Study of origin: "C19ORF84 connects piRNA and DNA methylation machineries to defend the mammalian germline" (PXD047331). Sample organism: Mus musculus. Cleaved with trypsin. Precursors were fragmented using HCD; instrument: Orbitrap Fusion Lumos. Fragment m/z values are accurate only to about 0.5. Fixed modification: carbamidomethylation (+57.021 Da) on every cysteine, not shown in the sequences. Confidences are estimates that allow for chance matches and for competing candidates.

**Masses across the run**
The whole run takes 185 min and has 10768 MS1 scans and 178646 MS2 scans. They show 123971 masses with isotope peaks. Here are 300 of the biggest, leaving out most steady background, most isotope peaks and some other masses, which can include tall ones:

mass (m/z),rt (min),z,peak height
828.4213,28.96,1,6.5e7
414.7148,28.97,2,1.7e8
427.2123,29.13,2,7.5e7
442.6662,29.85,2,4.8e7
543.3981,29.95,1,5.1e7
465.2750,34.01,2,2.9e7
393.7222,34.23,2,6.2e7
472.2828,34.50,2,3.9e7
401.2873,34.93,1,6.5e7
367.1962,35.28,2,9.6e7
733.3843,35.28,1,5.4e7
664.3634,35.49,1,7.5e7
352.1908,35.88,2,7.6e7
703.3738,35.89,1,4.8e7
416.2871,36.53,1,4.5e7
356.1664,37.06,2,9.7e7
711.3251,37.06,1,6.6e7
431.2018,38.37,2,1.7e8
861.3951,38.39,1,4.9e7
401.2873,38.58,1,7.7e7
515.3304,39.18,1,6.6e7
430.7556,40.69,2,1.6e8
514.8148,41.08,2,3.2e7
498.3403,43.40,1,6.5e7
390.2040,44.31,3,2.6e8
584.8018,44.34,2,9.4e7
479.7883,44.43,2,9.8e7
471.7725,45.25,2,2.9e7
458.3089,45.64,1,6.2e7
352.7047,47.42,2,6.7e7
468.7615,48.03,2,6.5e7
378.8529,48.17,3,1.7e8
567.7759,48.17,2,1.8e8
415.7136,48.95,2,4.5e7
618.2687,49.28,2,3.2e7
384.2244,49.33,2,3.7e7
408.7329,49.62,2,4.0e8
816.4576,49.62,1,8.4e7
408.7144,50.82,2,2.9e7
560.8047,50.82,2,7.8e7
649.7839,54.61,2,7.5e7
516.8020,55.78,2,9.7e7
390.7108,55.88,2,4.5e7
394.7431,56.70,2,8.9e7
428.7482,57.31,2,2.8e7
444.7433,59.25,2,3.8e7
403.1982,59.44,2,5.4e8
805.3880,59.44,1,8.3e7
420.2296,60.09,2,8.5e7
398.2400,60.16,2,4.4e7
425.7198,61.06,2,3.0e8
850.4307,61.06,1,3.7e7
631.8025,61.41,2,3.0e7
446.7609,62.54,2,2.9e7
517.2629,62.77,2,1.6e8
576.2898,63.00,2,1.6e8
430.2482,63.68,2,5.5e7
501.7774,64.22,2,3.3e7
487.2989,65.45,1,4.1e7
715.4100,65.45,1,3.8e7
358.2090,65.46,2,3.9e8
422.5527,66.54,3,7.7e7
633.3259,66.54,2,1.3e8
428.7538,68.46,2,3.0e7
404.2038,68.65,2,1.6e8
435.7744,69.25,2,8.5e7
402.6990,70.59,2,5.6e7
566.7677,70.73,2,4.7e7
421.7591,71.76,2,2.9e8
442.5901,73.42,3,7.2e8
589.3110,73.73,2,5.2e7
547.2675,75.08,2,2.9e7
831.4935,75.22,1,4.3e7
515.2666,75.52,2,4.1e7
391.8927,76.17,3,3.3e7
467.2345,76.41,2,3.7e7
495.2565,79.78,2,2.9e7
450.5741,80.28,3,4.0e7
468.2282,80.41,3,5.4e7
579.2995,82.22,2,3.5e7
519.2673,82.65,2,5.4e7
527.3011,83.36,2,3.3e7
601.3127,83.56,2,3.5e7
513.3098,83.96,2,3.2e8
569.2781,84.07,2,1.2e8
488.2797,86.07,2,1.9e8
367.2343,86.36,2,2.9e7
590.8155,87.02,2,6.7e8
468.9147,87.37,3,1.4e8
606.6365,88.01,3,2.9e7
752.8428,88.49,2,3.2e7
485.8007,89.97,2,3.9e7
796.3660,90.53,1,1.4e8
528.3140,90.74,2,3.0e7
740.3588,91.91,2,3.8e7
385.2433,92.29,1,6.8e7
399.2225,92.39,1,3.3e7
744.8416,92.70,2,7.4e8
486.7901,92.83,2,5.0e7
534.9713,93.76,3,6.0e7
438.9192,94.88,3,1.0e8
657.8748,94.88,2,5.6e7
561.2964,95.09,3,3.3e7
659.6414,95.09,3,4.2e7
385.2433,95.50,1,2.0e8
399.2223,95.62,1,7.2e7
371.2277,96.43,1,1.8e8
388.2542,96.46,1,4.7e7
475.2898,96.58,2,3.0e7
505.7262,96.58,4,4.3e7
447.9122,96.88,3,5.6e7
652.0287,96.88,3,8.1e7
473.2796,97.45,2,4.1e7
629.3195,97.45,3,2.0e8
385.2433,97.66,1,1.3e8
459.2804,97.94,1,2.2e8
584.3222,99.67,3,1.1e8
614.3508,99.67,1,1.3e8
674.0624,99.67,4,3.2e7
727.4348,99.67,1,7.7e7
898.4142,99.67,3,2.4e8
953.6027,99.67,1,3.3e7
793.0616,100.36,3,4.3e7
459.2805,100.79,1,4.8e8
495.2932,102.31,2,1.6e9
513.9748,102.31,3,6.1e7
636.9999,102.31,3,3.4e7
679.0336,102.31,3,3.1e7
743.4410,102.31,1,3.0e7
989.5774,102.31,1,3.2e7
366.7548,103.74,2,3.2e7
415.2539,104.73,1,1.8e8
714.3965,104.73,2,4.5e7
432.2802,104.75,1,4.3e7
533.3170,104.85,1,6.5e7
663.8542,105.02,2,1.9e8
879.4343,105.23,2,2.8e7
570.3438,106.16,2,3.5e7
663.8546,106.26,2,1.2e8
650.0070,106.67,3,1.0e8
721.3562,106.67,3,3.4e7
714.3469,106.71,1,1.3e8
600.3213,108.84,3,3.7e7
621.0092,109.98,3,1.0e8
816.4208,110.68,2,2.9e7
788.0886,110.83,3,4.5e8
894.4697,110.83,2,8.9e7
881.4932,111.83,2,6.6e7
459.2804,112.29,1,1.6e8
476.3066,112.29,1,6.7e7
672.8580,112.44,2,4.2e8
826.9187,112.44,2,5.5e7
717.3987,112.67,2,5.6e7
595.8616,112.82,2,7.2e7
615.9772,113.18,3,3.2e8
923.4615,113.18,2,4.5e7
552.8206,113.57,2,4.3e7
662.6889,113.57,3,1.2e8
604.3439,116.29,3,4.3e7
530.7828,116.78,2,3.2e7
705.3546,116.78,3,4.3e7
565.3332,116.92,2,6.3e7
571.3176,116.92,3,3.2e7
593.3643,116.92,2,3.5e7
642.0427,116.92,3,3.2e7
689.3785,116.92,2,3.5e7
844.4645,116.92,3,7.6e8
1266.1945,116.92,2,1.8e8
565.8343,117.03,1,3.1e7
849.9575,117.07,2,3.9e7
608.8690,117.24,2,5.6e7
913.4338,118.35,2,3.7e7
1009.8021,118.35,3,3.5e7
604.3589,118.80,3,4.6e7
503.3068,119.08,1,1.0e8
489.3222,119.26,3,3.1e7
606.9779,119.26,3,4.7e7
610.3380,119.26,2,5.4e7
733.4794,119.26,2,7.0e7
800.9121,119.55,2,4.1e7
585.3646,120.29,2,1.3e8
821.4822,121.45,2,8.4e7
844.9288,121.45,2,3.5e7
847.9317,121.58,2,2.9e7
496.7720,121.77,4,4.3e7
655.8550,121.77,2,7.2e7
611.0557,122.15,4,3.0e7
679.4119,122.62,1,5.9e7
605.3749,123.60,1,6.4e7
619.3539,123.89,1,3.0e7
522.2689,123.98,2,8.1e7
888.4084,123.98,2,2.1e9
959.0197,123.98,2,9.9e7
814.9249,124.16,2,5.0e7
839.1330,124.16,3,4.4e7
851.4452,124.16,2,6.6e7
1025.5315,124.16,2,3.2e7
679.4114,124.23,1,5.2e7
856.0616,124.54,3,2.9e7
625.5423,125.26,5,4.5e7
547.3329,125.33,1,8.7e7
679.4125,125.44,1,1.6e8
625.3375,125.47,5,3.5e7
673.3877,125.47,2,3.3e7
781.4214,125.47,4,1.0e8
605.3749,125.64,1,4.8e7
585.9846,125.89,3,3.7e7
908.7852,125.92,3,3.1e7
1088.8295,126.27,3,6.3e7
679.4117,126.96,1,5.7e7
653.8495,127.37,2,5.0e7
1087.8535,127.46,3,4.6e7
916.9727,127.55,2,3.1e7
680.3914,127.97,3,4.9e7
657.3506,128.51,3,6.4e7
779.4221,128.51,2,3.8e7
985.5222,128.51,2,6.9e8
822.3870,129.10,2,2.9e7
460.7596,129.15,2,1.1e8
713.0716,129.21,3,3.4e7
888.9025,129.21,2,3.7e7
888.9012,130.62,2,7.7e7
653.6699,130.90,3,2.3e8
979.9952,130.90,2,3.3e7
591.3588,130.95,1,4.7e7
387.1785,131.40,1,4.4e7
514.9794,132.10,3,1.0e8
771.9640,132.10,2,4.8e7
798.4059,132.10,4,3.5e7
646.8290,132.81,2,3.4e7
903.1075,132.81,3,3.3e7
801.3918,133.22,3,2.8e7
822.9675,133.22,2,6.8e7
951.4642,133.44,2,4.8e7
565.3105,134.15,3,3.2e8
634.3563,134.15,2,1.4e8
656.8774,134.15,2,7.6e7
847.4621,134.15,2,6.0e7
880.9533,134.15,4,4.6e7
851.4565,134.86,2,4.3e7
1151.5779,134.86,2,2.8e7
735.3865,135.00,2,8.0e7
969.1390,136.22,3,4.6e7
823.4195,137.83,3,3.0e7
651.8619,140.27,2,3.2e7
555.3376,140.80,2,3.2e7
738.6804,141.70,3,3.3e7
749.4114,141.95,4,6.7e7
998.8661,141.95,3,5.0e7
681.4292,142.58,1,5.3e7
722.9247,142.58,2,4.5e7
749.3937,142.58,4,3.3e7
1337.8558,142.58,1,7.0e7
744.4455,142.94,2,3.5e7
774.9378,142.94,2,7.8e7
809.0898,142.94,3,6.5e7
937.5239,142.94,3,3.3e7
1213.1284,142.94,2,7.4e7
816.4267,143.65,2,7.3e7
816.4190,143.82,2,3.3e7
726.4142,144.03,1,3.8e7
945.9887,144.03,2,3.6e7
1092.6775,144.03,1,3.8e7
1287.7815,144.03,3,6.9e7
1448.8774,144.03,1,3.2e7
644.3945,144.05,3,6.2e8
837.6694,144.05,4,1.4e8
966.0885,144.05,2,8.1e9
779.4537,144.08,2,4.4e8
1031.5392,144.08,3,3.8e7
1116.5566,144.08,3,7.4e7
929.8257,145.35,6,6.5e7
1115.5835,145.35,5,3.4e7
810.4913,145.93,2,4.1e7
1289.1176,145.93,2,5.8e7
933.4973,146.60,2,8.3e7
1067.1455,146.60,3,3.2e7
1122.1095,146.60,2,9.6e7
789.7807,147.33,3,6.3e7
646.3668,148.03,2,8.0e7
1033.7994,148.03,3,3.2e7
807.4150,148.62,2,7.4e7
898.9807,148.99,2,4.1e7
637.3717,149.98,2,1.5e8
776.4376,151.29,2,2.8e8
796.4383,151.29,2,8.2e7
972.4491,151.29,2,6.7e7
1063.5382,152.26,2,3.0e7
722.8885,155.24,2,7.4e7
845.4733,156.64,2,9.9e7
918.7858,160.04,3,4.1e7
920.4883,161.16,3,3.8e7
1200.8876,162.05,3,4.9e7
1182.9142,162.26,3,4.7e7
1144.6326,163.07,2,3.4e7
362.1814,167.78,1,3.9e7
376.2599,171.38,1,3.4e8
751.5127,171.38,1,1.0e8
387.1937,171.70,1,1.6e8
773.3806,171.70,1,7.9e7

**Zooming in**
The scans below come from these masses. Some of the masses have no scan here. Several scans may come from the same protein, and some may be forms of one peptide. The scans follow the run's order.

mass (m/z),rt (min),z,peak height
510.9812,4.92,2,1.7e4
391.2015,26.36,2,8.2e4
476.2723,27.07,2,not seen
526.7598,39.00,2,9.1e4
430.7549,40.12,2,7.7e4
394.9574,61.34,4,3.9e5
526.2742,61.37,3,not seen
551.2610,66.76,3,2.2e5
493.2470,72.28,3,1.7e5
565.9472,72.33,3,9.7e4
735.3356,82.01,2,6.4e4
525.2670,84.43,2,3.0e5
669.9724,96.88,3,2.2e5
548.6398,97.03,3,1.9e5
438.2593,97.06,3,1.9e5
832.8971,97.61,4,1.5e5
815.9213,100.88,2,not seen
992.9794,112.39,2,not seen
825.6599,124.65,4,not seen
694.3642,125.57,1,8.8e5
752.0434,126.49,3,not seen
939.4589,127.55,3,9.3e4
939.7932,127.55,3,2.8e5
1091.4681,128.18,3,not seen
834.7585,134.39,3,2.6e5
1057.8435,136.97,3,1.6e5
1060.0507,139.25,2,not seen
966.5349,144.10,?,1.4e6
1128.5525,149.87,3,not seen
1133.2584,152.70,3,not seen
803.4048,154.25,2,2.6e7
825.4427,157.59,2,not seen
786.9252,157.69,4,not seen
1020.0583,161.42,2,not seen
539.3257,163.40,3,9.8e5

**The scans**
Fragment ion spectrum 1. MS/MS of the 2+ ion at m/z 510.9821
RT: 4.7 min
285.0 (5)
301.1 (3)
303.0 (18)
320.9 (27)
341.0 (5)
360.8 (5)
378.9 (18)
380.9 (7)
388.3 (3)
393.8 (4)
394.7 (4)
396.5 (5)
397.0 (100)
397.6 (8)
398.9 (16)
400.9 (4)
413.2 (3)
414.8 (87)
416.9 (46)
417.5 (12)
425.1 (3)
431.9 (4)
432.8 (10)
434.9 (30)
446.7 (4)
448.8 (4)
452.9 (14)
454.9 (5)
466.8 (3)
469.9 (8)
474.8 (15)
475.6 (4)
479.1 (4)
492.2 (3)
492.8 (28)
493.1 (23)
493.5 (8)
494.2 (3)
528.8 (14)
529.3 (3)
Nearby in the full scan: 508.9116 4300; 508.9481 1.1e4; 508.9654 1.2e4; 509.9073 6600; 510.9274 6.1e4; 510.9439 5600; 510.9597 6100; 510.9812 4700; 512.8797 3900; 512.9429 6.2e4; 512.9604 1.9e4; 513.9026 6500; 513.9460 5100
Peak annotations: none
Peptide: unassigned

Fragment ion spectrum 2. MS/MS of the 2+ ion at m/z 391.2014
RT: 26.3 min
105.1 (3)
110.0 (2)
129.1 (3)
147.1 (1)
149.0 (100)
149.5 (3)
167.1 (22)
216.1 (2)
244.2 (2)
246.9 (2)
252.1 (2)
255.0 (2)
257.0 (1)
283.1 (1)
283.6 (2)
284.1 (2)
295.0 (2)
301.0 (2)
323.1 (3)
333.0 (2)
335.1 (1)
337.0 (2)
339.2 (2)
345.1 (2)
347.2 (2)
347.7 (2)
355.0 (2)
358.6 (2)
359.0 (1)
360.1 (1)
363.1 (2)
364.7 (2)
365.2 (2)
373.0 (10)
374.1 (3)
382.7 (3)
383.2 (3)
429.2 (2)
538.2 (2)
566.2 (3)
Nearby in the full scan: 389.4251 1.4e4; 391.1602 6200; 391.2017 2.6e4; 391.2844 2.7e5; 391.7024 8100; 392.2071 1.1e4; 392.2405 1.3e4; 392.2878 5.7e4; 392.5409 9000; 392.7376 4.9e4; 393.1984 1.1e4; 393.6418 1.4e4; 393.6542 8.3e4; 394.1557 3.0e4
Peak annotations:
129.1  y1-H2O
216.1  b2
566.2  y5
Peptide: SQHNAPK, probability 0.90

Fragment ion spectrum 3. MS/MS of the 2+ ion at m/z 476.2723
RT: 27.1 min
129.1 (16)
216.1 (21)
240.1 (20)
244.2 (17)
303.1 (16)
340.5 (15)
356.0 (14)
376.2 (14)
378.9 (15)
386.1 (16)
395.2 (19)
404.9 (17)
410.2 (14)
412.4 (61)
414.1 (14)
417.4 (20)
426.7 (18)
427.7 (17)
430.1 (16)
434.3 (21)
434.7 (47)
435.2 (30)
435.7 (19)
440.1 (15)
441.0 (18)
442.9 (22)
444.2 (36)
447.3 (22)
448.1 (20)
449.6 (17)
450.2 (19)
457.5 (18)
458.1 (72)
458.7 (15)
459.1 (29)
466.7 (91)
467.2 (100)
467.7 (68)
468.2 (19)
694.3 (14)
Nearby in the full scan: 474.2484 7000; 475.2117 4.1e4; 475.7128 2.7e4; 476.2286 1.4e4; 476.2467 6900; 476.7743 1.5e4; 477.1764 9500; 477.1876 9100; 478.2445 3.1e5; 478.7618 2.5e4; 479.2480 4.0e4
Peak annotations:
129.1  y1-H2O
216.1  b2
244.2  y2
467.2  parent-H2O²⁺
Peptide: SQVQHKPK, probability 0.80 or anything else, probability 0.20

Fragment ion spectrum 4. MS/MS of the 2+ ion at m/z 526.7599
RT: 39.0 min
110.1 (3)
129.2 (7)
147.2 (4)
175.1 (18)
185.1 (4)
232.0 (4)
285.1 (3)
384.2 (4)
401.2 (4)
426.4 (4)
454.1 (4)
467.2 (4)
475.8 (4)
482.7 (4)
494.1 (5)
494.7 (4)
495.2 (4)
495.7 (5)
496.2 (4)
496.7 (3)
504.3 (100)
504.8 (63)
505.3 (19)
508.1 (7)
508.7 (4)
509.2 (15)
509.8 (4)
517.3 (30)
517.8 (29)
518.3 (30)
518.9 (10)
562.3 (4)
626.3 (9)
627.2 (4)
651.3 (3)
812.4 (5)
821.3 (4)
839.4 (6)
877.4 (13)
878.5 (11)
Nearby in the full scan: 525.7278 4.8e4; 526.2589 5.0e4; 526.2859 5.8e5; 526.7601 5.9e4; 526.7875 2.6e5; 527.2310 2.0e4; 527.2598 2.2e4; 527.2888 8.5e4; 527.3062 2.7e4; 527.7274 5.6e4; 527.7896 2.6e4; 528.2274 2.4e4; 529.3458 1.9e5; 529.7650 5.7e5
Peak annotations:
129.2  a1
175.1  y1
232.0  y2
517.8  parent-H2O²⁺
651.3  y6-NH3
821.3  b7
Peptide: RVEYGSEGR, probability 0.85 or anything else, probability 0.15

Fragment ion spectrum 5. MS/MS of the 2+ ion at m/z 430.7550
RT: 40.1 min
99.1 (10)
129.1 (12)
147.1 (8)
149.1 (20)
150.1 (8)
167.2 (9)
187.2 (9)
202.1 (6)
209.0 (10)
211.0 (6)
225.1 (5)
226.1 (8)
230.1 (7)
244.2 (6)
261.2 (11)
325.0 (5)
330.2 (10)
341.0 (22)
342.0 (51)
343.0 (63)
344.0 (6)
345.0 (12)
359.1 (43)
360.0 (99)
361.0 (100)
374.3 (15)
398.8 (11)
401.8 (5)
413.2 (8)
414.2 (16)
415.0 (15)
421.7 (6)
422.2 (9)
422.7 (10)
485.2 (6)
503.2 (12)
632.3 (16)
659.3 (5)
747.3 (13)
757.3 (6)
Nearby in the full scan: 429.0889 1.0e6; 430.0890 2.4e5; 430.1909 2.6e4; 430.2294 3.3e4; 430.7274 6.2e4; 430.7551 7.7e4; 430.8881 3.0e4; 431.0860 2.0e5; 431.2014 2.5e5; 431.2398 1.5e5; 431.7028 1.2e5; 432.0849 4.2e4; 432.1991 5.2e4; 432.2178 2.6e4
Peak annotations:
129.1  y1-H2O
147.1  y1
202.1  a2
226.1  y2-H2O
230.1  b2
244.2  y2
330.2  a3
341.0  b3-NH3
343.0  y3
421.7  parent-H2O²⁺
485.2  y4-H2O
503.2  y4
Peptide: KTKCVPK, probability 0.80 or LVKGMAGGK, probability 0.05
Another sequence also explains some of the peaks.

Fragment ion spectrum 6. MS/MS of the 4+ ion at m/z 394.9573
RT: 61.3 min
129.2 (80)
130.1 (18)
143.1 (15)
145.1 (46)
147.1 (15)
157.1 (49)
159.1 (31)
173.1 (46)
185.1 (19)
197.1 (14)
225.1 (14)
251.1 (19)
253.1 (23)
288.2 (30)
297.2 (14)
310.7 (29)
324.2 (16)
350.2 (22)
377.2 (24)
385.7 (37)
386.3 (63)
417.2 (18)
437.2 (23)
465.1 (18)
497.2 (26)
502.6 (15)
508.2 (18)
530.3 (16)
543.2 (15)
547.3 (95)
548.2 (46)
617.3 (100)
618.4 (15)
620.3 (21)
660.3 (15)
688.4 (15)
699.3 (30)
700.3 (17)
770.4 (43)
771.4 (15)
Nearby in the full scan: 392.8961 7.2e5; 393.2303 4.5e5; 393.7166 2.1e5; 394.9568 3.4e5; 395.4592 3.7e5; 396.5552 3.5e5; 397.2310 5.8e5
Peak annotations:
129.2  y1-H2O
147.1  y1
157.1  a2
185.1  b2
350.2  y6²⁺
385.7  y7²⁺
437.2  b4
465.1  y13³⁺
497.2  y4
502.6  y14³⁺
508.2  b5
699.3  y6
700.3  y6 13C
770.4  y7
771.4  y7 13C
Peptide: ALDHAISVASDHNVK, probability 0.99

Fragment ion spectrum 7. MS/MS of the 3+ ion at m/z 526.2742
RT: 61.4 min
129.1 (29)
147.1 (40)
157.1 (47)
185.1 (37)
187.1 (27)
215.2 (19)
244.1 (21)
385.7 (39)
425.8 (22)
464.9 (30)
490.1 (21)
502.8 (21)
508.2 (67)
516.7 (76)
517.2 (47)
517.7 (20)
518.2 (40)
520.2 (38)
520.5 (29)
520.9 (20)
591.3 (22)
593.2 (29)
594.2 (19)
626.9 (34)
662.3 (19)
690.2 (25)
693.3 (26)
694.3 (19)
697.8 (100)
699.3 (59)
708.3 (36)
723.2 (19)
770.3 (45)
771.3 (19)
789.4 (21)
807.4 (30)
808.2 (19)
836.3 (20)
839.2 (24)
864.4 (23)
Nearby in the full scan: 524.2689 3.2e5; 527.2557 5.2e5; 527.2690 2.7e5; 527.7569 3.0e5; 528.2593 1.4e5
Same neutral mass as scan 6, in a different charge state and at about the same time. Shared peaks include scan 6's b2, b5, y1, y6, y7, y7²⁺, y13³⁺ and y14³⁺.
Peak annotations:
129.1  y1-H2O
147.1  y1
157.1  a2
185.1  b2
385.7  y7²⁺
464.9  y13³⁺
490.1  b5-H2O
502.8  y14³⁺
508.2  b5
520.2  parent-H2O³⁺
699.3  y6
708.3  b7
770.3  y7
771.3  y7 13C
789.4  b8-H2O
807.4  b8
808.2  b8 13C
Peptide: ALDHAISVASDHNVK, probability 0.90

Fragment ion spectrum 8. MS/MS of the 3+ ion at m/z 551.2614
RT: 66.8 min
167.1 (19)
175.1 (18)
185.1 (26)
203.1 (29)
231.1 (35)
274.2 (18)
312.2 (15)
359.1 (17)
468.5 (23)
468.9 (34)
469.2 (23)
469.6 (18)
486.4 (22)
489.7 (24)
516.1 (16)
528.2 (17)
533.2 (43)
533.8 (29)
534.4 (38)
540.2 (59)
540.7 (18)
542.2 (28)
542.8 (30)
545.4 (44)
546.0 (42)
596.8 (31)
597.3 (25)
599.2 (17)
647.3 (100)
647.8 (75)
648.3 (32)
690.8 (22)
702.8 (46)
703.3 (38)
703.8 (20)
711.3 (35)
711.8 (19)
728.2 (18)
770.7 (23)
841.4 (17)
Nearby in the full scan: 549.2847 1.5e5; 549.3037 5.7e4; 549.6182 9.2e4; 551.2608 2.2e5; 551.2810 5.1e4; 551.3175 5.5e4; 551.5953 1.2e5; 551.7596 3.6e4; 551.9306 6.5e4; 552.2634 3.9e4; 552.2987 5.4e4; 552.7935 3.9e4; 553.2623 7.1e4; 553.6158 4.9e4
Peak annotations:
175.1  y1
203.1  a2
231.1  b2
312.2  y2
359.1  b3
489.7  y8²⁺
528.2  y4
540.2  y9²⁺
545.4  parent-H2O³⁺
596.8  y10²⁺
599.2  y5
647.3  y11²⁺
711.3  y12²⁺
728.2  y6
841.4  y7
Peptide: DDQTLTHLEASEHR, probability 0.99

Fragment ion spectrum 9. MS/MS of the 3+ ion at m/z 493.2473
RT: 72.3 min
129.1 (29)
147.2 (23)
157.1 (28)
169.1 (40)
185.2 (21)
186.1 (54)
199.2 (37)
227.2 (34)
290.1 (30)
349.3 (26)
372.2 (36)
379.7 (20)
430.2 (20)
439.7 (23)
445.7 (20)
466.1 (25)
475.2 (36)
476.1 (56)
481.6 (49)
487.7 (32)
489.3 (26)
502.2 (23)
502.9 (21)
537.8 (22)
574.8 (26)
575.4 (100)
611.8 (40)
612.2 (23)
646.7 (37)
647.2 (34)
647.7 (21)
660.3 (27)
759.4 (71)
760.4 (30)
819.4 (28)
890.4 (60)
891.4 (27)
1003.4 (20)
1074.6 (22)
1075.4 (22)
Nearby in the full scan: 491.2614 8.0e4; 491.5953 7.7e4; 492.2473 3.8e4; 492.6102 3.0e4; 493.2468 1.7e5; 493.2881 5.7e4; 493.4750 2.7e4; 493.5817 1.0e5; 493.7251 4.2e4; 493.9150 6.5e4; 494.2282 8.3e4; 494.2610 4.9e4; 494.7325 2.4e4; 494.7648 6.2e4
Peak annotations:
147.2  y1
169.1  b2-NH3
186.1  b2
372.2  y3
445.7  y7²⁺
475.2  b5
476.1  b9-H2O²⁺
502.2  y8²⁺
537.8  y9²⁺
611.8  y10²⁺
646.7  y11²⁺
819.4  y6
890.4  y7
891.4  y7 13C
1003.4  y8
1074.6  y9
Peptide: GQAM(ox)AIAYFHPQK, probability 0.99

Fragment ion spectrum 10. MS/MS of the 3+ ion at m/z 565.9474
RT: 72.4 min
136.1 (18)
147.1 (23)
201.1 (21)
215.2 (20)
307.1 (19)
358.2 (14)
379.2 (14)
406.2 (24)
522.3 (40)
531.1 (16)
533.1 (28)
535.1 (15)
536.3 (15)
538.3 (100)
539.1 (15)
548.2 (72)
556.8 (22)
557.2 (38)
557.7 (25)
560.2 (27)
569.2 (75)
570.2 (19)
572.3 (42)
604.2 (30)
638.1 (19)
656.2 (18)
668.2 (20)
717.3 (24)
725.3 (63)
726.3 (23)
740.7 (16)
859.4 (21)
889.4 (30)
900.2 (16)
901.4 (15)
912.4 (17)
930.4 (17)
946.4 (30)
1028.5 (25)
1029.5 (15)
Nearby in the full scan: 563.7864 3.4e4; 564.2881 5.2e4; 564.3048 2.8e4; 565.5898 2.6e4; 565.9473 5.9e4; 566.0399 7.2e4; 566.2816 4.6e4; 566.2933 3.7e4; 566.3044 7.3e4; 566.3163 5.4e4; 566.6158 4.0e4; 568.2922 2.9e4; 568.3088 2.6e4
Peak annotations:
136.1  imm. Y
147.1  y1
307.1  y2
406.2  y3
533.1  y14³⁺
560.2  parent-H2O³⁺
569.2  y4
570.2  y4 13C
656.2  b6
668.2  y5
725.3  y6
726.3  y6 13C
1028.5  b10
1029.5  b10 13C
Peptide: VKEVEAEDAGVYVCK, probability 0.99

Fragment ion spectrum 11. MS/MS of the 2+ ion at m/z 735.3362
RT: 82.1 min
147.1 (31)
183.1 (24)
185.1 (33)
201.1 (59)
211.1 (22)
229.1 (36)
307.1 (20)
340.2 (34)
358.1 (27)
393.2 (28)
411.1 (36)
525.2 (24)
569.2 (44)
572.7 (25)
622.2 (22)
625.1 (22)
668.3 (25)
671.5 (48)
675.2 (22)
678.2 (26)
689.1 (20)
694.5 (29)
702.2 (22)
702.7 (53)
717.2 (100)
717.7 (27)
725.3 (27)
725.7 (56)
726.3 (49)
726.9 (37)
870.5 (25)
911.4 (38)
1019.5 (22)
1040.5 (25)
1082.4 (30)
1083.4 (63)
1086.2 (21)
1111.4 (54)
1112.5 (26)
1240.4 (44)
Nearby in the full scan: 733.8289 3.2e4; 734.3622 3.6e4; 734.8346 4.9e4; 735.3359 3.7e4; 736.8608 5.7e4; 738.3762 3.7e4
Peak annotations:
147.1  y1
201.1  a2
211.1  b2-H2O
229.1  b2
307.1  y2
340.2  b3-H2O
358.1  b3
411.1  b4-H2O
569.2  y4
668.3  y5
725.3  y6
725.7  parent-H2O²⁺
911.4  y8
1040.5  y9
1111.4  y10
1112.5  y10 13C
1240.4  y11
Peptide: EVEAEDAGVYVCK with an M+1 precursor, probability 0.99

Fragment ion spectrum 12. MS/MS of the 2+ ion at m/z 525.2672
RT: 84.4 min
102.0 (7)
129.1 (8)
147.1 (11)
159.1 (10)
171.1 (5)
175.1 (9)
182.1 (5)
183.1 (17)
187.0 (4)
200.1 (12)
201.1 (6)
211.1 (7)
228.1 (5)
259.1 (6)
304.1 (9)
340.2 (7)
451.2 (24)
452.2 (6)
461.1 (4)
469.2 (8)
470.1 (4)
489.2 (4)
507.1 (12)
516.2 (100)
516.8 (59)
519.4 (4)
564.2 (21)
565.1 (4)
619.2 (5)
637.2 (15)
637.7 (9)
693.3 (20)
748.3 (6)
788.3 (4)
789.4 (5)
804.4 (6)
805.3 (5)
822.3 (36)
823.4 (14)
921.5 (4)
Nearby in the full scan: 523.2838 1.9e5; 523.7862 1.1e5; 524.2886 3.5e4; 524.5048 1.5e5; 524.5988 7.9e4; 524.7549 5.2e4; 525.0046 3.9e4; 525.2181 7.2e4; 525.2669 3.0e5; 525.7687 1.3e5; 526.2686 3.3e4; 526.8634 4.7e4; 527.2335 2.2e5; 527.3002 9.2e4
Peak annotations:
175.1  y1
200.1  a2
211.1  b2-NH3
228.1  b2
304.1  y2
340.2  b3-NH3
451.2  y3
452.2  y3 13C
461.1  y7²⁺
469.2  b4-NH3
516.2  parent-H2O²⁺
564.2  y4
565.1  y4 13C
693.3  y5
804.4  y6-H2O
822.3  y6
823.4  y6 13C
921.5  y7
Peptide: QVEELFER, probability 0.98

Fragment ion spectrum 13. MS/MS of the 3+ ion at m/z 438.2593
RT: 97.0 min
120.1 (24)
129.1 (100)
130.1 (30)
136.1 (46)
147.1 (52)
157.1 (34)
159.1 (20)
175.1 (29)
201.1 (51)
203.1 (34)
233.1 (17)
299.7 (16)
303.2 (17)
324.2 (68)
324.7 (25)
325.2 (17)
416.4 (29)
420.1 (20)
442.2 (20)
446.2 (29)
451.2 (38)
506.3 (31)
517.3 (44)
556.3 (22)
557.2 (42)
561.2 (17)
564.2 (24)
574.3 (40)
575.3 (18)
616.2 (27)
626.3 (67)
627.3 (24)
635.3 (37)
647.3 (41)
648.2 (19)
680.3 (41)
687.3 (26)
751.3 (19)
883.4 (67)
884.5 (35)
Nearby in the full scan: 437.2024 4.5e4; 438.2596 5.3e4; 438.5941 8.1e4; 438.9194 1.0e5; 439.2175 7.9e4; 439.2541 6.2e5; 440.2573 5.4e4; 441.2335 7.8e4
Peak annotations:
129.1  y1-H2O
147.1  y1
159.1  imm. W
175.1  a2
203.1  b2
442.2  y7²⁺
446.2  y3
506.3  y8²⁺
556.3  y4-H2O or y9²⁺
574.3  y4
575.3  y4 13C
626.3  b6
627.3  b6 13C
687.3  y5
883.4  y7
884.5  y7 13C
Peptide: SDVKPVIQWLK, probability 0.99

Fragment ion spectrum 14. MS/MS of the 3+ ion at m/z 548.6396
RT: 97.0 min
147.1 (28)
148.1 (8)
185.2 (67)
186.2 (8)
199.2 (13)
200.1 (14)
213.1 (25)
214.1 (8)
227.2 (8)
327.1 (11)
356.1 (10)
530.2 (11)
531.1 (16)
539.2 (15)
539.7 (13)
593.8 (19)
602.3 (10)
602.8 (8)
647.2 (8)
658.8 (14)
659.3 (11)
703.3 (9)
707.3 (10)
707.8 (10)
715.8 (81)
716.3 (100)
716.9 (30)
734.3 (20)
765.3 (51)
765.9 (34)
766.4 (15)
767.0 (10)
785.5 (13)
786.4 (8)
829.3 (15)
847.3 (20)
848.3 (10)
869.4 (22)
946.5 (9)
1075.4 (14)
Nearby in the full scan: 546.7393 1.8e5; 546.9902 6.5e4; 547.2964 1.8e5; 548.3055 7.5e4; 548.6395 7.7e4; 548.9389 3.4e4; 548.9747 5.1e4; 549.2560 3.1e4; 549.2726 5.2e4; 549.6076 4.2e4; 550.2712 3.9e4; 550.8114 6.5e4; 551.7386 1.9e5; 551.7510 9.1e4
Peak annotations:
147.1  y1
185.2  a2
213.1  b2
327.1  b3
602.3  y10²⁺
647.2  y5
658.8  y11²⁺
716.3  y12²⁺
734.3  y6
765.3  y13²⁺
847.3  y7
848.3  y7 13C
946.5  y8
1075.4  y9
Peptide: IVNLQEVLSENEKK with an M+1 precursor, probability 0.90

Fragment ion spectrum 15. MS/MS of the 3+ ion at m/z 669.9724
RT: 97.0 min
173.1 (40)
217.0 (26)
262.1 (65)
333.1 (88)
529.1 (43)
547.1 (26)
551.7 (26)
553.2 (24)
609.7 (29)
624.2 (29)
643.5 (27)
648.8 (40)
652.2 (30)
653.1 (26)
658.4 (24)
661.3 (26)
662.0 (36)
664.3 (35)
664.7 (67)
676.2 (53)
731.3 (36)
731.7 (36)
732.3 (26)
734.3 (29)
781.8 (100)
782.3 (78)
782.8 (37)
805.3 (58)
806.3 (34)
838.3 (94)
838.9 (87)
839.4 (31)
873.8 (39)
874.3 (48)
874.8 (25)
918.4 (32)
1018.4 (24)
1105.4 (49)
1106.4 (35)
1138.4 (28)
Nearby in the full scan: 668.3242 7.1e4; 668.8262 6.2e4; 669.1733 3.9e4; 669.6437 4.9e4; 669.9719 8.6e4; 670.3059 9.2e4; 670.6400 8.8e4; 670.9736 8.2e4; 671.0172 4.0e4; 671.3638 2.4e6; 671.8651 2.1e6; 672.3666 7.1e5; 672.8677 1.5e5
Peak annotations:
262.1  b2
333.1  b3
529.1  y4
547.1  b5
553.2  y9²⁺ or b10²⁺
609.7  y10²⁺
661.3  b6
664.3  parent-H2O³⁺
676.2  y5
731.3  y12²⁺
781.8  y13²⁺
805.3  y6
806.3  y6 13C
838.3  y14²⁺
874.3  y15²⁺
1018.4  y8
1105.4  y9
1106.4  y9 13C
Peptide: M(ox)NALTNELSNVEFHCGR, probability 0.99

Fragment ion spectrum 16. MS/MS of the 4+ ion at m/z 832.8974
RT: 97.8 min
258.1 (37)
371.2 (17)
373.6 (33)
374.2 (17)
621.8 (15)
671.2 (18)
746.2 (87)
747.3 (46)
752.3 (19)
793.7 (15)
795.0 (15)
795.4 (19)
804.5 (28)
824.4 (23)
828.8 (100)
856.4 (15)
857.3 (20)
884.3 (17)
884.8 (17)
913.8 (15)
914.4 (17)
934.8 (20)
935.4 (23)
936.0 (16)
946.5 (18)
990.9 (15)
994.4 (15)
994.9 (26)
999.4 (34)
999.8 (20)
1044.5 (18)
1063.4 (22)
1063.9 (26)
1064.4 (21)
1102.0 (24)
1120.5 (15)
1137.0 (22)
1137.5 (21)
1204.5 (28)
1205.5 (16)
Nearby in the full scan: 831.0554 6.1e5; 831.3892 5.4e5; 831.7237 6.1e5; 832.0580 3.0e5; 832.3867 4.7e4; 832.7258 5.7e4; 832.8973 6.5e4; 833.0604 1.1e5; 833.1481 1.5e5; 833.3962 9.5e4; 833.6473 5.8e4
Peak annotations:
373.6  b6²⁺ or y7²⁺
621.8  b10²⁺
671.2  y6-NH3
746.2  b6
747.3  b6 13C
752.3  y14²⁺
824.4  b21³⁺
828.8  parent-H2O⁴⁺
913.8  b15²⁺
1044.5  y19²⁺
Peptide: RSLLEM(ox)YADFM(ox)SHPDLFIGITNGATPEDR, probability 0.40 or anything else, probability 0.60

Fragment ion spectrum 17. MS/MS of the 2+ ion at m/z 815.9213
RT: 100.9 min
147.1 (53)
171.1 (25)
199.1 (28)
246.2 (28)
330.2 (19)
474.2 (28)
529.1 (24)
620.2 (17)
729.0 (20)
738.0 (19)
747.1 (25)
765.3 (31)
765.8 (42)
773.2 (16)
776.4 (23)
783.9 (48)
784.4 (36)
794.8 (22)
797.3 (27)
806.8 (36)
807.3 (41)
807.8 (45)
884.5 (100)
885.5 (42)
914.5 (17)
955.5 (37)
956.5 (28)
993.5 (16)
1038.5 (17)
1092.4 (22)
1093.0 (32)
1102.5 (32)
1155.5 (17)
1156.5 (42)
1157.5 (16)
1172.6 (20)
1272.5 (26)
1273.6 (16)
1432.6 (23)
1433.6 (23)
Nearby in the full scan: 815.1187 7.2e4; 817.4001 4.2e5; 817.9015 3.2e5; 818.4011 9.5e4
Peak annotations:
147.1  y1
171.1  a2
199.1  b2
246.2  y2
474.2  y4
529.1  b5
747.1  b7
765.8  y14²⁺
806.8  parent-H2O²⁺
807.8  parent-NH3²⁺
884.5  y8
885.5  y8 13C
955.5  y9
956.5  y9 13C
1102.5  y10
1272.5  b12
1273.6  b12 13C
1432.6  y13
1433.6  y13 13C
Peptide: TPSNEM(ox)APVTIDLVK, probability 0.99

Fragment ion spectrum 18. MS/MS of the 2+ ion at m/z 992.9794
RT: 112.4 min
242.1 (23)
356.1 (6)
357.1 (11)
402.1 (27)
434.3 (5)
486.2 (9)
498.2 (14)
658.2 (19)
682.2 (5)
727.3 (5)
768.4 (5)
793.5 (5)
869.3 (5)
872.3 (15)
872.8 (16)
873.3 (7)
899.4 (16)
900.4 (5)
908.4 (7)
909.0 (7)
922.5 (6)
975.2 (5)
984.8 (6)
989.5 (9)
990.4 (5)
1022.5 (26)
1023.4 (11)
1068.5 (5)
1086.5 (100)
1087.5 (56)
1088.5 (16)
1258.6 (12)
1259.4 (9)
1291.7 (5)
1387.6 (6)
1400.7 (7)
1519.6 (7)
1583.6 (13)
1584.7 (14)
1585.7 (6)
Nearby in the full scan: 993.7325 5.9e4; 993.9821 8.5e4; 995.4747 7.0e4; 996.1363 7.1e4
Peak annotations:
242.1  b2
402.1  b3
434.3  y3
486.2  y8-H2O²⁺
682.2  y5
727.3  b6
872.8  y15²⁺
899.4  b8
900.4  b8 13C
989.5  y8
990.4  y8 13C
1068.5  y9-H2O
1086.5  y9
1087.5  y9 13C
1258.6  y11
1259.4  y11 13C
1583.6  y14
1584.7  y14 13C
Peptide: LQCPVEGDPPPLTM(ox)WTK, probability 0.99

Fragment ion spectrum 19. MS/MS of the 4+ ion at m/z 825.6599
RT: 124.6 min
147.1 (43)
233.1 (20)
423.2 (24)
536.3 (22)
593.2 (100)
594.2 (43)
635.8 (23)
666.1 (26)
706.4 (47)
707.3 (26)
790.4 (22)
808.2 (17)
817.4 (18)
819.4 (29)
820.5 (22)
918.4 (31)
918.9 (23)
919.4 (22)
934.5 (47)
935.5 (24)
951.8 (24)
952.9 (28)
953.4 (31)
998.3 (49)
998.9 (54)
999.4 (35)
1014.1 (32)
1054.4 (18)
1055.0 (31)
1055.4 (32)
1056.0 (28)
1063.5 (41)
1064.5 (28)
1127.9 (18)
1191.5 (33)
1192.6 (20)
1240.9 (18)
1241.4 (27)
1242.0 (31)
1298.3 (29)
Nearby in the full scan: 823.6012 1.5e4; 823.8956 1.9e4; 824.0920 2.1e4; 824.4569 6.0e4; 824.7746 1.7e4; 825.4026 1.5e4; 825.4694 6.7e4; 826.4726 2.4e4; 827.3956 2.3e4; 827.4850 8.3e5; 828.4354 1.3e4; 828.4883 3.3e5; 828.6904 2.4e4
Peak annotations:
423.2  y3
536.3  y4
593.2  y5
594.2  y5 13C
666.1  b18³⁺
706.4  y6
707.3  y6 13C
819.4  y7
918.4  y16²⁺ or b17²⁺
934.5  y8
935.5  y8 13C
998.9  b18²⁺
1055.4  b19²⁺
1063.5  y9
1064.5  y9 13C
1191.5  y10
1192.6  y10 13C
1241.4  b22²⁺
Peptide: KTPSQEGLPLEHM(ox)AGDQCIQEDLLGLTFR, probability 0.90

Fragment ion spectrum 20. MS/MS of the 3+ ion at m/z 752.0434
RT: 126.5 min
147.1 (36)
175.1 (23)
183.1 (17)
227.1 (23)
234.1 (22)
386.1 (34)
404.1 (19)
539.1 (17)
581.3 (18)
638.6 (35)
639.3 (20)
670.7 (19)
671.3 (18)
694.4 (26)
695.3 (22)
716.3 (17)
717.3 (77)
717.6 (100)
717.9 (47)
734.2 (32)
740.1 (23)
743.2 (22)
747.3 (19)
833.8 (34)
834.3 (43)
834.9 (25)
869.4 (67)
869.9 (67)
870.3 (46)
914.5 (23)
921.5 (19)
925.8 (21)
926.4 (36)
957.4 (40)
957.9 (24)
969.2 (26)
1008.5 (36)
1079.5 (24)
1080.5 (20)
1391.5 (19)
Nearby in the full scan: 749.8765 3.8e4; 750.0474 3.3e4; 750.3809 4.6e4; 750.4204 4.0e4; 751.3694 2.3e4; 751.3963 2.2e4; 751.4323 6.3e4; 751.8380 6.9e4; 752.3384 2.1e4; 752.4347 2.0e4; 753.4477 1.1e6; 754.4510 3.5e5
Peak annotations:
147.1  y1
175.1  a2
386.1  b4-H2O
404.1  b4
581.3  y5
670.7  y13²⁺
694.4  y6
734.2  b7-NH3
834.3  y15²⁺
869.4  y16²⁺
914.5  b8
921.5  y9
926.4  y17²⁺
1008.5  y10
1079.5  y11
1080.5  y11 13C
Peptide: DSNSLAYYNM(ox)ASGAVIHLALK, probability 0.99

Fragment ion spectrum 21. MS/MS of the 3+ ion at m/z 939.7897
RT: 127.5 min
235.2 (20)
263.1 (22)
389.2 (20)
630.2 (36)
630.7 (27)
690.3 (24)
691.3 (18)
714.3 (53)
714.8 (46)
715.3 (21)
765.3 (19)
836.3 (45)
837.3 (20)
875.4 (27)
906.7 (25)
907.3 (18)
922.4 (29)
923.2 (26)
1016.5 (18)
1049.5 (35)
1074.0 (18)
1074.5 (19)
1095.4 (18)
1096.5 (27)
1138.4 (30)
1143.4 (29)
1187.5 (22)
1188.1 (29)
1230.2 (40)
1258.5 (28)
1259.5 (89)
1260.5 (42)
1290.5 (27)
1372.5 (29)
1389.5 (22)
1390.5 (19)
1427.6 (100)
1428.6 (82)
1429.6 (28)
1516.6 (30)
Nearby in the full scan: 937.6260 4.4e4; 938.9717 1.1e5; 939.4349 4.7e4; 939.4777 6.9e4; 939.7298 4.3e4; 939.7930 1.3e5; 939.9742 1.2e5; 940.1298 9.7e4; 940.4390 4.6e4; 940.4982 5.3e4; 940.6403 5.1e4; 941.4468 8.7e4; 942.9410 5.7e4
Peak annotations:
630.2  y12²⁺
714.3  y14²⁺
765.3  y7
836.3  y8
875.4  b17-H2O²⁺
1049.5  y10
1143.4  b11
1259.5  y12
1260.5  y12 13C
1290.5  b12
1372.5  b13-NH3
1389.5  b13
1390.5  b13 13C
1427.6  y14
1428.6  y14 13C
Peptide: LSDASPAEDEQFVPAPLNVAETSSSVR with an M+1 precursor, probability 0.90

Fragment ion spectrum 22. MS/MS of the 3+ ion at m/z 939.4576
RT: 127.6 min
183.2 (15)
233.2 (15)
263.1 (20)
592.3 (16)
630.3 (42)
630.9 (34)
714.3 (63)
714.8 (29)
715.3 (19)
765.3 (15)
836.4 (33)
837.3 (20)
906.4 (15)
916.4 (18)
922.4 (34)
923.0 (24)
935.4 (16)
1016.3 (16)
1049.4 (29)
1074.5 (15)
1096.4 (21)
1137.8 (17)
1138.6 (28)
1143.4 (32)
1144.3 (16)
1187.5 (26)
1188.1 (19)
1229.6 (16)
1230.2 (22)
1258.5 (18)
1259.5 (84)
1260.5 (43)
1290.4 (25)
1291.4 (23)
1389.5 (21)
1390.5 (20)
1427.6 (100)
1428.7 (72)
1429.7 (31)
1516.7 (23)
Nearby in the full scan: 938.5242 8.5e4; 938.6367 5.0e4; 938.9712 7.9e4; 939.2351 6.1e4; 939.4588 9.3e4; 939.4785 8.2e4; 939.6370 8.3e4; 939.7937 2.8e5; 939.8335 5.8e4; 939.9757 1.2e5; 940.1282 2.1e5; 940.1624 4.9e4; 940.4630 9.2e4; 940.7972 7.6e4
Peak annotations:
630.3  y12²⁺
714.3  y14²⁺
765.3  y7
836.4  y8
935.4  y9
1049.4  y10
1143.4  b11
1144.3  b11 13C
1259.5  y12
1260.5  y12 13C
1290.4  b12
1291.4  b12 13C
1389.5  b13
1390.5  b13 13C
1427.6  y14
1428.7  y14 13C
Peptide: LSDASPAEDEQFVPAPLNVAETSSSVR, probability 0.90

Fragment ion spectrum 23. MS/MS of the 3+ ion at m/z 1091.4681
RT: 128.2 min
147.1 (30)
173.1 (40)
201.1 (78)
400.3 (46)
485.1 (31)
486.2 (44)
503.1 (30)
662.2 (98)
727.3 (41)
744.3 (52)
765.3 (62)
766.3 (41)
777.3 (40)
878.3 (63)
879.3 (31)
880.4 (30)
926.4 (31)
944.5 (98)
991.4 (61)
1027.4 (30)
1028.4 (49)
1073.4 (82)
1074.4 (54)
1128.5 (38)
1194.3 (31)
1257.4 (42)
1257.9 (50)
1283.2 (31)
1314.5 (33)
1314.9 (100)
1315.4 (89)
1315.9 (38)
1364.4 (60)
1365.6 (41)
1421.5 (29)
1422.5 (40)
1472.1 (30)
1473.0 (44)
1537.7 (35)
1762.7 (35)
Peak annotations:
173.1  a2
201.1  b2
400.3  y3
503.1  b9²⁺
765.3  y6
878.3  y7
879.3  y7 13C
1073.4  b18²⁺
1128.5  y9
1257.4  y10 or y20²⁺
1314.9  y21²⁺
1364.4  y22²⁺
1421.5  y23²⁺
1472.1  y24²⁺
Peptide: AEETDVDDEFERPTM(ox)SFESYLSYDQPR, probability 0.90

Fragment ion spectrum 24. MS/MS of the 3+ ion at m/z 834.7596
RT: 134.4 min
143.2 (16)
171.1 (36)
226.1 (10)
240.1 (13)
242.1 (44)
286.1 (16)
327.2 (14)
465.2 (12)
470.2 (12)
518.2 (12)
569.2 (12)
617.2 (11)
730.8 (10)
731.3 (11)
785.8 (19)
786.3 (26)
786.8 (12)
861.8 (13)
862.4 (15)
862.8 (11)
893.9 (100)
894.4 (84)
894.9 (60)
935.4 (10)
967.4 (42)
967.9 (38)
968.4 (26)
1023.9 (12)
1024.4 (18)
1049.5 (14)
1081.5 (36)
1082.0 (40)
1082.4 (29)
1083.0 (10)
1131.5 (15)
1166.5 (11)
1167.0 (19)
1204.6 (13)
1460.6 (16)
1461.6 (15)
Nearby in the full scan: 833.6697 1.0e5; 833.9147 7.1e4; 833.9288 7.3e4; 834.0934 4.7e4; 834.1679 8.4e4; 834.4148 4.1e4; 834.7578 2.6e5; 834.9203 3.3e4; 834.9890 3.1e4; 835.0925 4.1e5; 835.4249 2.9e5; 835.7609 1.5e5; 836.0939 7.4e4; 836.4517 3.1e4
Peak annotations:
143.2  a2
171.1  b2
226.1  y3²⁺
242.1  b3
286.1  y2-H2O
569.2  b6
731.3  y11²⁺
893.9  y14²⁺
967.4  y15²⁺
1023.9  y16²⁺
1049.5  y8-NH3
1082.0  y17²⁺
1131.5  y18²⁺
1167.0  y19²⁺
1460.6  y11
1461.6  y11 13C
Peptide: AVAVDLFPQTPHCEM(ox)LILFER, probability 0.90

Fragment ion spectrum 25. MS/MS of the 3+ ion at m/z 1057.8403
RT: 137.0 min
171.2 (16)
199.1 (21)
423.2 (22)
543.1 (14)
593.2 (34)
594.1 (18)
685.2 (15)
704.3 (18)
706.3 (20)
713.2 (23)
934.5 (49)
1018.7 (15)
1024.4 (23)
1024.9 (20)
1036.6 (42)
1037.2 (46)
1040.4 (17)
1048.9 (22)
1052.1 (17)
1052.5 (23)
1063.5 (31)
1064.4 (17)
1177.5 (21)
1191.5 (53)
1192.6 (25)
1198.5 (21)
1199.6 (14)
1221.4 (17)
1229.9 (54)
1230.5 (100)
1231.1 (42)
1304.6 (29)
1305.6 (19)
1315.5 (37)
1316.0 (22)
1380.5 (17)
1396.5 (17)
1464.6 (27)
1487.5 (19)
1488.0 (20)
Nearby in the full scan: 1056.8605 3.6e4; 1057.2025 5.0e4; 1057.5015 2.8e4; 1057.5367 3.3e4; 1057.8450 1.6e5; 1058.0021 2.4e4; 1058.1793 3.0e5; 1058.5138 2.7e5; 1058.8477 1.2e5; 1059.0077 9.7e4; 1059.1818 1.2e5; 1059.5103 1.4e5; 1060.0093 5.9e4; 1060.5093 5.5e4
Against scan 19, the neutral mass is about 128.11 Da lighter. The peaks in common include that scan's y3, y5, y6, y9 and y10. Moved by the same mass, divided by the ion's charge: that scan's b22²⁺ to 1177.5 (b21²⁺ here).
Peak annotations:
199.1  b2
423.2  y3
543.1  b5
593.2  y5
685.2  a7
704.3  b13²⁺
706.3  y6
713.2  b7
934.5  y8 or b17²⁺
1024.4  a10 or y27³⁺
1052.5  b10
1063.5  y9
1064.4  y9 13C
1177.5  b21²⁺
1191.5  y10
1192.6  y10 13C
1230.5  y21²⁺
1304.6  y11
1305.6  y11 13C
1315.5  y23²⁺
1464.6  y12 or b14
1487.5  y26²⁺
Peptide: TPSQEGLPLEHM(ox)AGDQCIQEDLLGLTFR, probability 0.99

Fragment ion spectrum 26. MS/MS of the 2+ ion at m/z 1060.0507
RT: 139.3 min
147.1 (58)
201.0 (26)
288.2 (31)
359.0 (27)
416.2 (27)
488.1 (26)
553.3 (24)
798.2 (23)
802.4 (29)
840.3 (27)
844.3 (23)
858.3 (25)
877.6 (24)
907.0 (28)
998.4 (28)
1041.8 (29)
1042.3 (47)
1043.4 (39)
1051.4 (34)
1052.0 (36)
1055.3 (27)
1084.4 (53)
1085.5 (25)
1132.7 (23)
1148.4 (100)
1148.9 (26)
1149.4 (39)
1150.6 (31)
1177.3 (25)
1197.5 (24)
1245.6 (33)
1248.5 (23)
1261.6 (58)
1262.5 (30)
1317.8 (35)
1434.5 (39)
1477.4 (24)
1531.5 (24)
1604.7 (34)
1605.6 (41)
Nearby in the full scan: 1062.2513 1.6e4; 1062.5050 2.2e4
Peak annotations:
147.1  y1
288.2  b3
416.2  b4
858.3  b8
1052.0  parent-NH3²⁺
1148.4  y10
1197.5  b11-H2O
1261.6  y11
1262.5  y11 13C
1604.7  y14
1605.6  y14 13C
Peptide: SSLQVTELLPM(ox)EIESGLEK, probability 0.90

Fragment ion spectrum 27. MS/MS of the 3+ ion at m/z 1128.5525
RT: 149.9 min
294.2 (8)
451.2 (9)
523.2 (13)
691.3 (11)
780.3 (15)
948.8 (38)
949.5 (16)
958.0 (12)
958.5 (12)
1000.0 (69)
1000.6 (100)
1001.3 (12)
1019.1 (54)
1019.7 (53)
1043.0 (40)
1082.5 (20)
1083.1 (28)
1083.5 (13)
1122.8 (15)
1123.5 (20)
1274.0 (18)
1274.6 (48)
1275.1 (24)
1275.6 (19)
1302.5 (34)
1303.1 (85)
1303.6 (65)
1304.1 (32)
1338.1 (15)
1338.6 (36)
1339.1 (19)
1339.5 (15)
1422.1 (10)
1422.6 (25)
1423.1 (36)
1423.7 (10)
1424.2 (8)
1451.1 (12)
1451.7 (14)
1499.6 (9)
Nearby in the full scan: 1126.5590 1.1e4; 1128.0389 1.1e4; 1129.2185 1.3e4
Peak annotations:
294.2  y2
523.2  b6-H2O
691.3  b8-H2O
780.3  b9
948.8  y26³⁺ or y15²⁺
1000.0  y28³⁺
1019.1  y29³⁺
1082.5  y18²⁺ or y9-NH3
1122.8  parent-H2O³⁺
1274.6  y22²⁺
1303.1  y23²⁺
1338.6  y24²⁺
1422.6  y26²⁺
1451.1  y27²⁺
1499.6  y28²⁺
Peptide: EEAGPGPAAGPGTQPGLYSYIRDDLFTSEIFK, probability 0.90

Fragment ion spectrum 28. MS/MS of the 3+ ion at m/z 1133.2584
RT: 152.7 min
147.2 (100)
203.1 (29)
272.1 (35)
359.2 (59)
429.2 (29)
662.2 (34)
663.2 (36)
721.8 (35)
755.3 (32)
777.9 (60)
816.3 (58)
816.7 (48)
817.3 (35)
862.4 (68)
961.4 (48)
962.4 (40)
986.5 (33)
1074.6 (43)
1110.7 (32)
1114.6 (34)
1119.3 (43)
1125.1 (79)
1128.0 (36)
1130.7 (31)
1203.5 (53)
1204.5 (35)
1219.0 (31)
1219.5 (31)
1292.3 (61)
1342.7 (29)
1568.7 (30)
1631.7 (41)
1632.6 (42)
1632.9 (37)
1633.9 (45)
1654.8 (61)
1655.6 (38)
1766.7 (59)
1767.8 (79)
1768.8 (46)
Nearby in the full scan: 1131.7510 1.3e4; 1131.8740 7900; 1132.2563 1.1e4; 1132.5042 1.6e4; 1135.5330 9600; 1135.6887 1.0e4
Peak annotations:
272.1  y2
359.2  y3
662.2  y6
721.8  b13²⁺
777.9  b14²⁺
816.3  y15²⁺
862.4  y8
961.4  y9
1074.6  y10
1203.5  y11
1204.5  y11 13C
1219.0  b22²⁺
1631.7  y15
1632.6  y15 13C
1766.7  b16
1767.8  b16 13C
Peptide: VNLIGEHTDYNQGLVLPM(ox)ALELVTVM(ox)VGSPR, probability 0.90

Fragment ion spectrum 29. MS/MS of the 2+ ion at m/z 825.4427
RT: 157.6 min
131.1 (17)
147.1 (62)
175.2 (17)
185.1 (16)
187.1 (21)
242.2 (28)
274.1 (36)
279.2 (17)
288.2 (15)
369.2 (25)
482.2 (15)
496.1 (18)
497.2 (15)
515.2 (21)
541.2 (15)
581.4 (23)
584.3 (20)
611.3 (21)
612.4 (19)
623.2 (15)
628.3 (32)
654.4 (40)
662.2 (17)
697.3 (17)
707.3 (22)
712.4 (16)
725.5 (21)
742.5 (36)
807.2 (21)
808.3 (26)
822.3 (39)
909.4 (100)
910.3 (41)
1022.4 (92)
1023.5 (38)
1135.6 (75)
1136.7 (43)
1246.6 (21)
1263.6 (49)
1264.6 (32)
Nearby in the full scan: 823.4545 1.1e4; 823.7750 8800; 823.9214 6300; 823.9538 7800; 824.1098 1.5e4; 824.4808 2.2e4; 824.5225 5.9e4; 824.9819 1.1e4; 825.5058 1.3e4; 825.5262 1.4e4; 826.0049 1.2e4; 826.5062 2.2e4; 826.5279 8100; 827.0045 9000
Peak annotations:
175.2  y1
274.1  b3
288.2  y2
369.2  b4-H2O
515.2  b5
611.3  b6-NH3
628.3  b6
662.2  y6
822.3  y7
909.4  y8
910.3  y8 13C
1022.4  y9
1023.5  y9 13C
1135.6  y10
1136.7  y10 13C
1246.6  y11-NH3
1263.6  y11
1264.6  y11 13C
Peptide: DGTLQLLSCGFGILR, probability 0.90

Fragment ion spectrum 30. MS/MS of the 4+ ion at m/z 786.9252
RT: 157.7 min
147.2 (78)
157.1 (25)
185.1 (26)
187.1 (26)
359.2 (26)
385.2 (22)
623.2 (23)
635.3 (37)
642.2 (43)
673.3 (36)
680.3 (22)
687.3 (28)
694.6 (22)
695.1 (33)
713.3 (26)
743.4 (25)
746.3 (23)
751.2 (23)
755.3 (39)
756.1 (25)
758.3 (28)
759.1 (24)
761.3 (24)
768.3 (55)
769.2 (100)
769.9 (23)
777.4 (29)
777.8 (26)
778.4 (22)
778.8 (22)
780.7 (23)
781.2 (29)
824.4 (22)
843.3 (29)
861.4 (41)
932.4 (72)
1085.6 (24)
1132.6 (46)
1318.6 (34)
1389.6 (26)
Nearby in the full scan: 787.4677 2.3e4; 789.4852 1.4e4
Peak annotations:
157.1  y1-H2O
673.3  y6
751.2  b8-NH3
768.3  b8
843.3  y8
1085.6  y10
Peptide: LQLVGSGLHEAEAAGEAQQAVLEGLQGLLSR, probability 0.60 or anything else, probability 0.40

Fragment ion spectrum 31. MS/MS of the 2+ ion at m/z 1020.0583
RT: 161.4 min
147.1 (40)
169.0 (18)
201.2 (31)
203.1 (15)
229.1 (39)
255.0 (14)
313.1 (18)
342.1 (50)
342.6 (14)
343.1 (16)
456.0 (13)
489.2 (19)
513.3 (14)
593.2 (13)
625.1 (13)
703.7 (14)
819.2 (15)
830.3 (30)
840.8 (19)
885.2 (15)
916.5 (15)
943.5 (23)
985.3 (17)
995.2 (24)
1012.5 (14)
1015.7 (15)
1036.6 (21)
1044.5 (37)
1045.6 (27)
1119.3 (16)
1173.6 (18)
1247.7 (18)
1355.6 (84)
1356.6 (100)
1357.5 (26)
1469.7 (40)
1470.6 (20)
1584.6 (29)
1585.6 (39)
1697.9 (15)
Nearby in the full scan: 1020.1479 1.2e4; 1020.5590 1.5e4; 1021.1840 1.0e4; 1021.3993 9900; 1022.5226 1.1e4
Peak annotations:
147.1  y1
201.2  a2
229.1  b2
342.1  b3
995.2  b8
1044.5  y9
1045.6  y9 13C
1173.6  y10
1584.6  y13
1697.9  y14
Peptide: VQ(deam)LLM(ox)TYEDSRLTILVK, probability 0.95

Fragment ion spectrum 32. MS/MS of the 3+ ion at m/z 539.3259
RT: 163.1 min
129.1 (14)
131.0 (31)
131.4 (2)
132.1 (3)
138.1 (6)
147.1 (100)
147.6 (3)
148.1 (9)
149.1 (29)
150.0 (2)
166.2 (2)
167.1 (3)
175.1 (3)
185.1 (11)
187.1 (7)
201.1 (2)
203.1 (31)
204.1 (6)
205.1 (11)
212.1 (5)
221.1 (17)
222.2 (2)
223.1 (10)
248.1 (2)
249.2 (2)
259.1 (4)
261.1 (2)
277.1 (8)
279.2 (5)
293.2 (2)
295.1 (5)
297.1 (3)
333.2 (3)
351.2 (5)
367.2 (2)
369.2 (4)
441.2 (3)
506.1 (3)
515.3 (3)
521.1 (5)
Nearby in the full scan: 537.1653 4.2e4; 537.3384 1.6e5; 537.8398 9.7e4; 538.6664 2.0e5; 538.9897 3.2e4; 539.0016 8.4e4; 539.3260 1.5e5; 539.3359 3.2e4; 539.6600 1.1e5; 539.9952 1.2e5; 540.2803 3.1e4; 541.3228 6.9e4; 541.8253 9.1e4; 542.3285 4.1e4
Peak annotations: none
Peptide: unassigned

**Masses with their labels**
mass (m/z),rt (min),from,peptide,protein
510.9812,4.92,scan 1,unassigned,-
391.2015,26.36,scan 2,SQHNAPK,Dhcr7
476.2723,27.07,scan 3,SQVQHKPK (uncertain),"Plcd1, if the peptide is right"
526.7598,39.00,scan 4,RVEYGSEGR,Fgfrl1
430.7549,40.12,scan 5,KTKCVPK (uncertain),"Pik3c2g, if the peptide is right"
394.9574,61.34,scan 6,ALDHAISVASDHNVK,Paxbp1
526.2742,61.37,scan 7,ALDHAISVASDHNVK,Paxbp1
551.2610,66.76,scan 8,DDQTLTHLEASEHR,Fgfrl1
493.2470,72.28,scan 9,GQAM(ox)AIAYFHPQK,Trmt2a
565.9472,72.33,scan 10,VKEVEAEDAGVYVCK,Fgfrl1
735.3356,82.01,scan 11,EVEAEDAGVYVCK with an M+1 precursor,Fgfrl1
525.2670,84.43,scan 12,QVEELFER,Gtf2i
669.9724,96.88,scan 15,M(ox)NALTNELSNVEFHCGR,Trmt2a
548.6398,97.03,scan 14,IVNLQEVLSENEKK with an M+1 precursor,-
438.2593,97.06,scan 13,SDVKPVIQWLK,Fgfrl1
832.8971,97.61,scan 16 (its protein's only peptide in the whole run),RSLLEM(ox)YADFM(ox)SHPDLFIGITNGATPEDR (only a guess),"Osbpl11, if the peptide is right (rests on one peptide)"
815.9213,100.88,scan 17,TPSNEM(ox)APVTIDLVK,Paxbp1
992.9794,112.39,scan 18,LQCPVEGDPPPLTM(ox)WTK,Fgfrl1
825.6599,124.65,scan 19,KTPSQEGLPLEHM(ox)AGDQCIQEDLLGLTFR,Trmt2a
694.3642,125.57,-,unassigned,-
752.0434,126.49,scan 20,DSNSLAYYNM(ox)ASGAVIHLALK,Sf3a1
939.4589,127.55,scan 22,LSDASPAEDEQFVPAPLNVAETSSSVR,Ktn1
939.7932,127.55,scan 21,LSDASPAEDEQFVPAPLNVAETSSSVR with an M+1 precursor,Ktn1
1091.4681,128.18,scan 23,AEETDVDDEFERPTM(ox)SFESYLSYDQPR,Eloa
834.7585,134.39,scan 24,AVAVDLFPQTPHCEM(ox)LILFER,Trmt2a
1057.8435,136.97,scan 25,TPSQEGLPLEHM(ox)AGDQCIQEDLLGLTFR,Trmt2a
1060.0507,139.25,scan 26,SSLQVTELLPM(ox)EIESGLEK,Timmdc1
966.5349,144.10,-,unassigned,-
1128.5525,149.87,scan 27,EEAGPGPAAGPGTQPGLYSYIRDDLFTSEIFK,Trmt2a
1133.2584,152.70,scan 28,VNLIGEHTDYNQGLVLPM(ox)ALELVTVM(ox)VGSPR,Galk1
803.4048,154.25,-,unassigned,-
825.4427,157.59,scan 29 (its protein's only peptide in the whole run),DGTLQLLSCGFGILR,Nphp4 (rests on one peptide)
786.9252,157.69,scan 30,LQLVGSGLHEAEAAGEAQQAVLEGLQGLLSR (uncertain),"Emilin1, if the peptide is right"
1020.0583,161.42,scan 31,VQ(deam)LLM(ox)TYEDSRLTILVK,Pik3c2g
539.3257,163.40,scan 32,unassigned,-

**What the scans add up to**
- Scans 4, 8, 10, 11, 13 and 18: 6 peptides of Fibroblast growth factor receptor-like 1 (Fgfrl1, Q91V87). These scans cover residues 45-61, 82-96, 183-196 and 268-287 of its 529 residues.
- Scans 6, 7 and 17: 2 peptides of PAX3- and PAX7-binding protein 1 (Paxbp1, P58501). These scans cover residues 380-394 and 896-910 of its 919 residues.
- Scans 9, 15, 19, 24, 25 and 27: 6 peptides of tRNA (uracil-5-)-methyltransferase homolog A (Trmt2a, Q8BNV1). These scans cover residues 33-64, 314-326, 365-393, 462-478 and 558-578 of its 613 residues.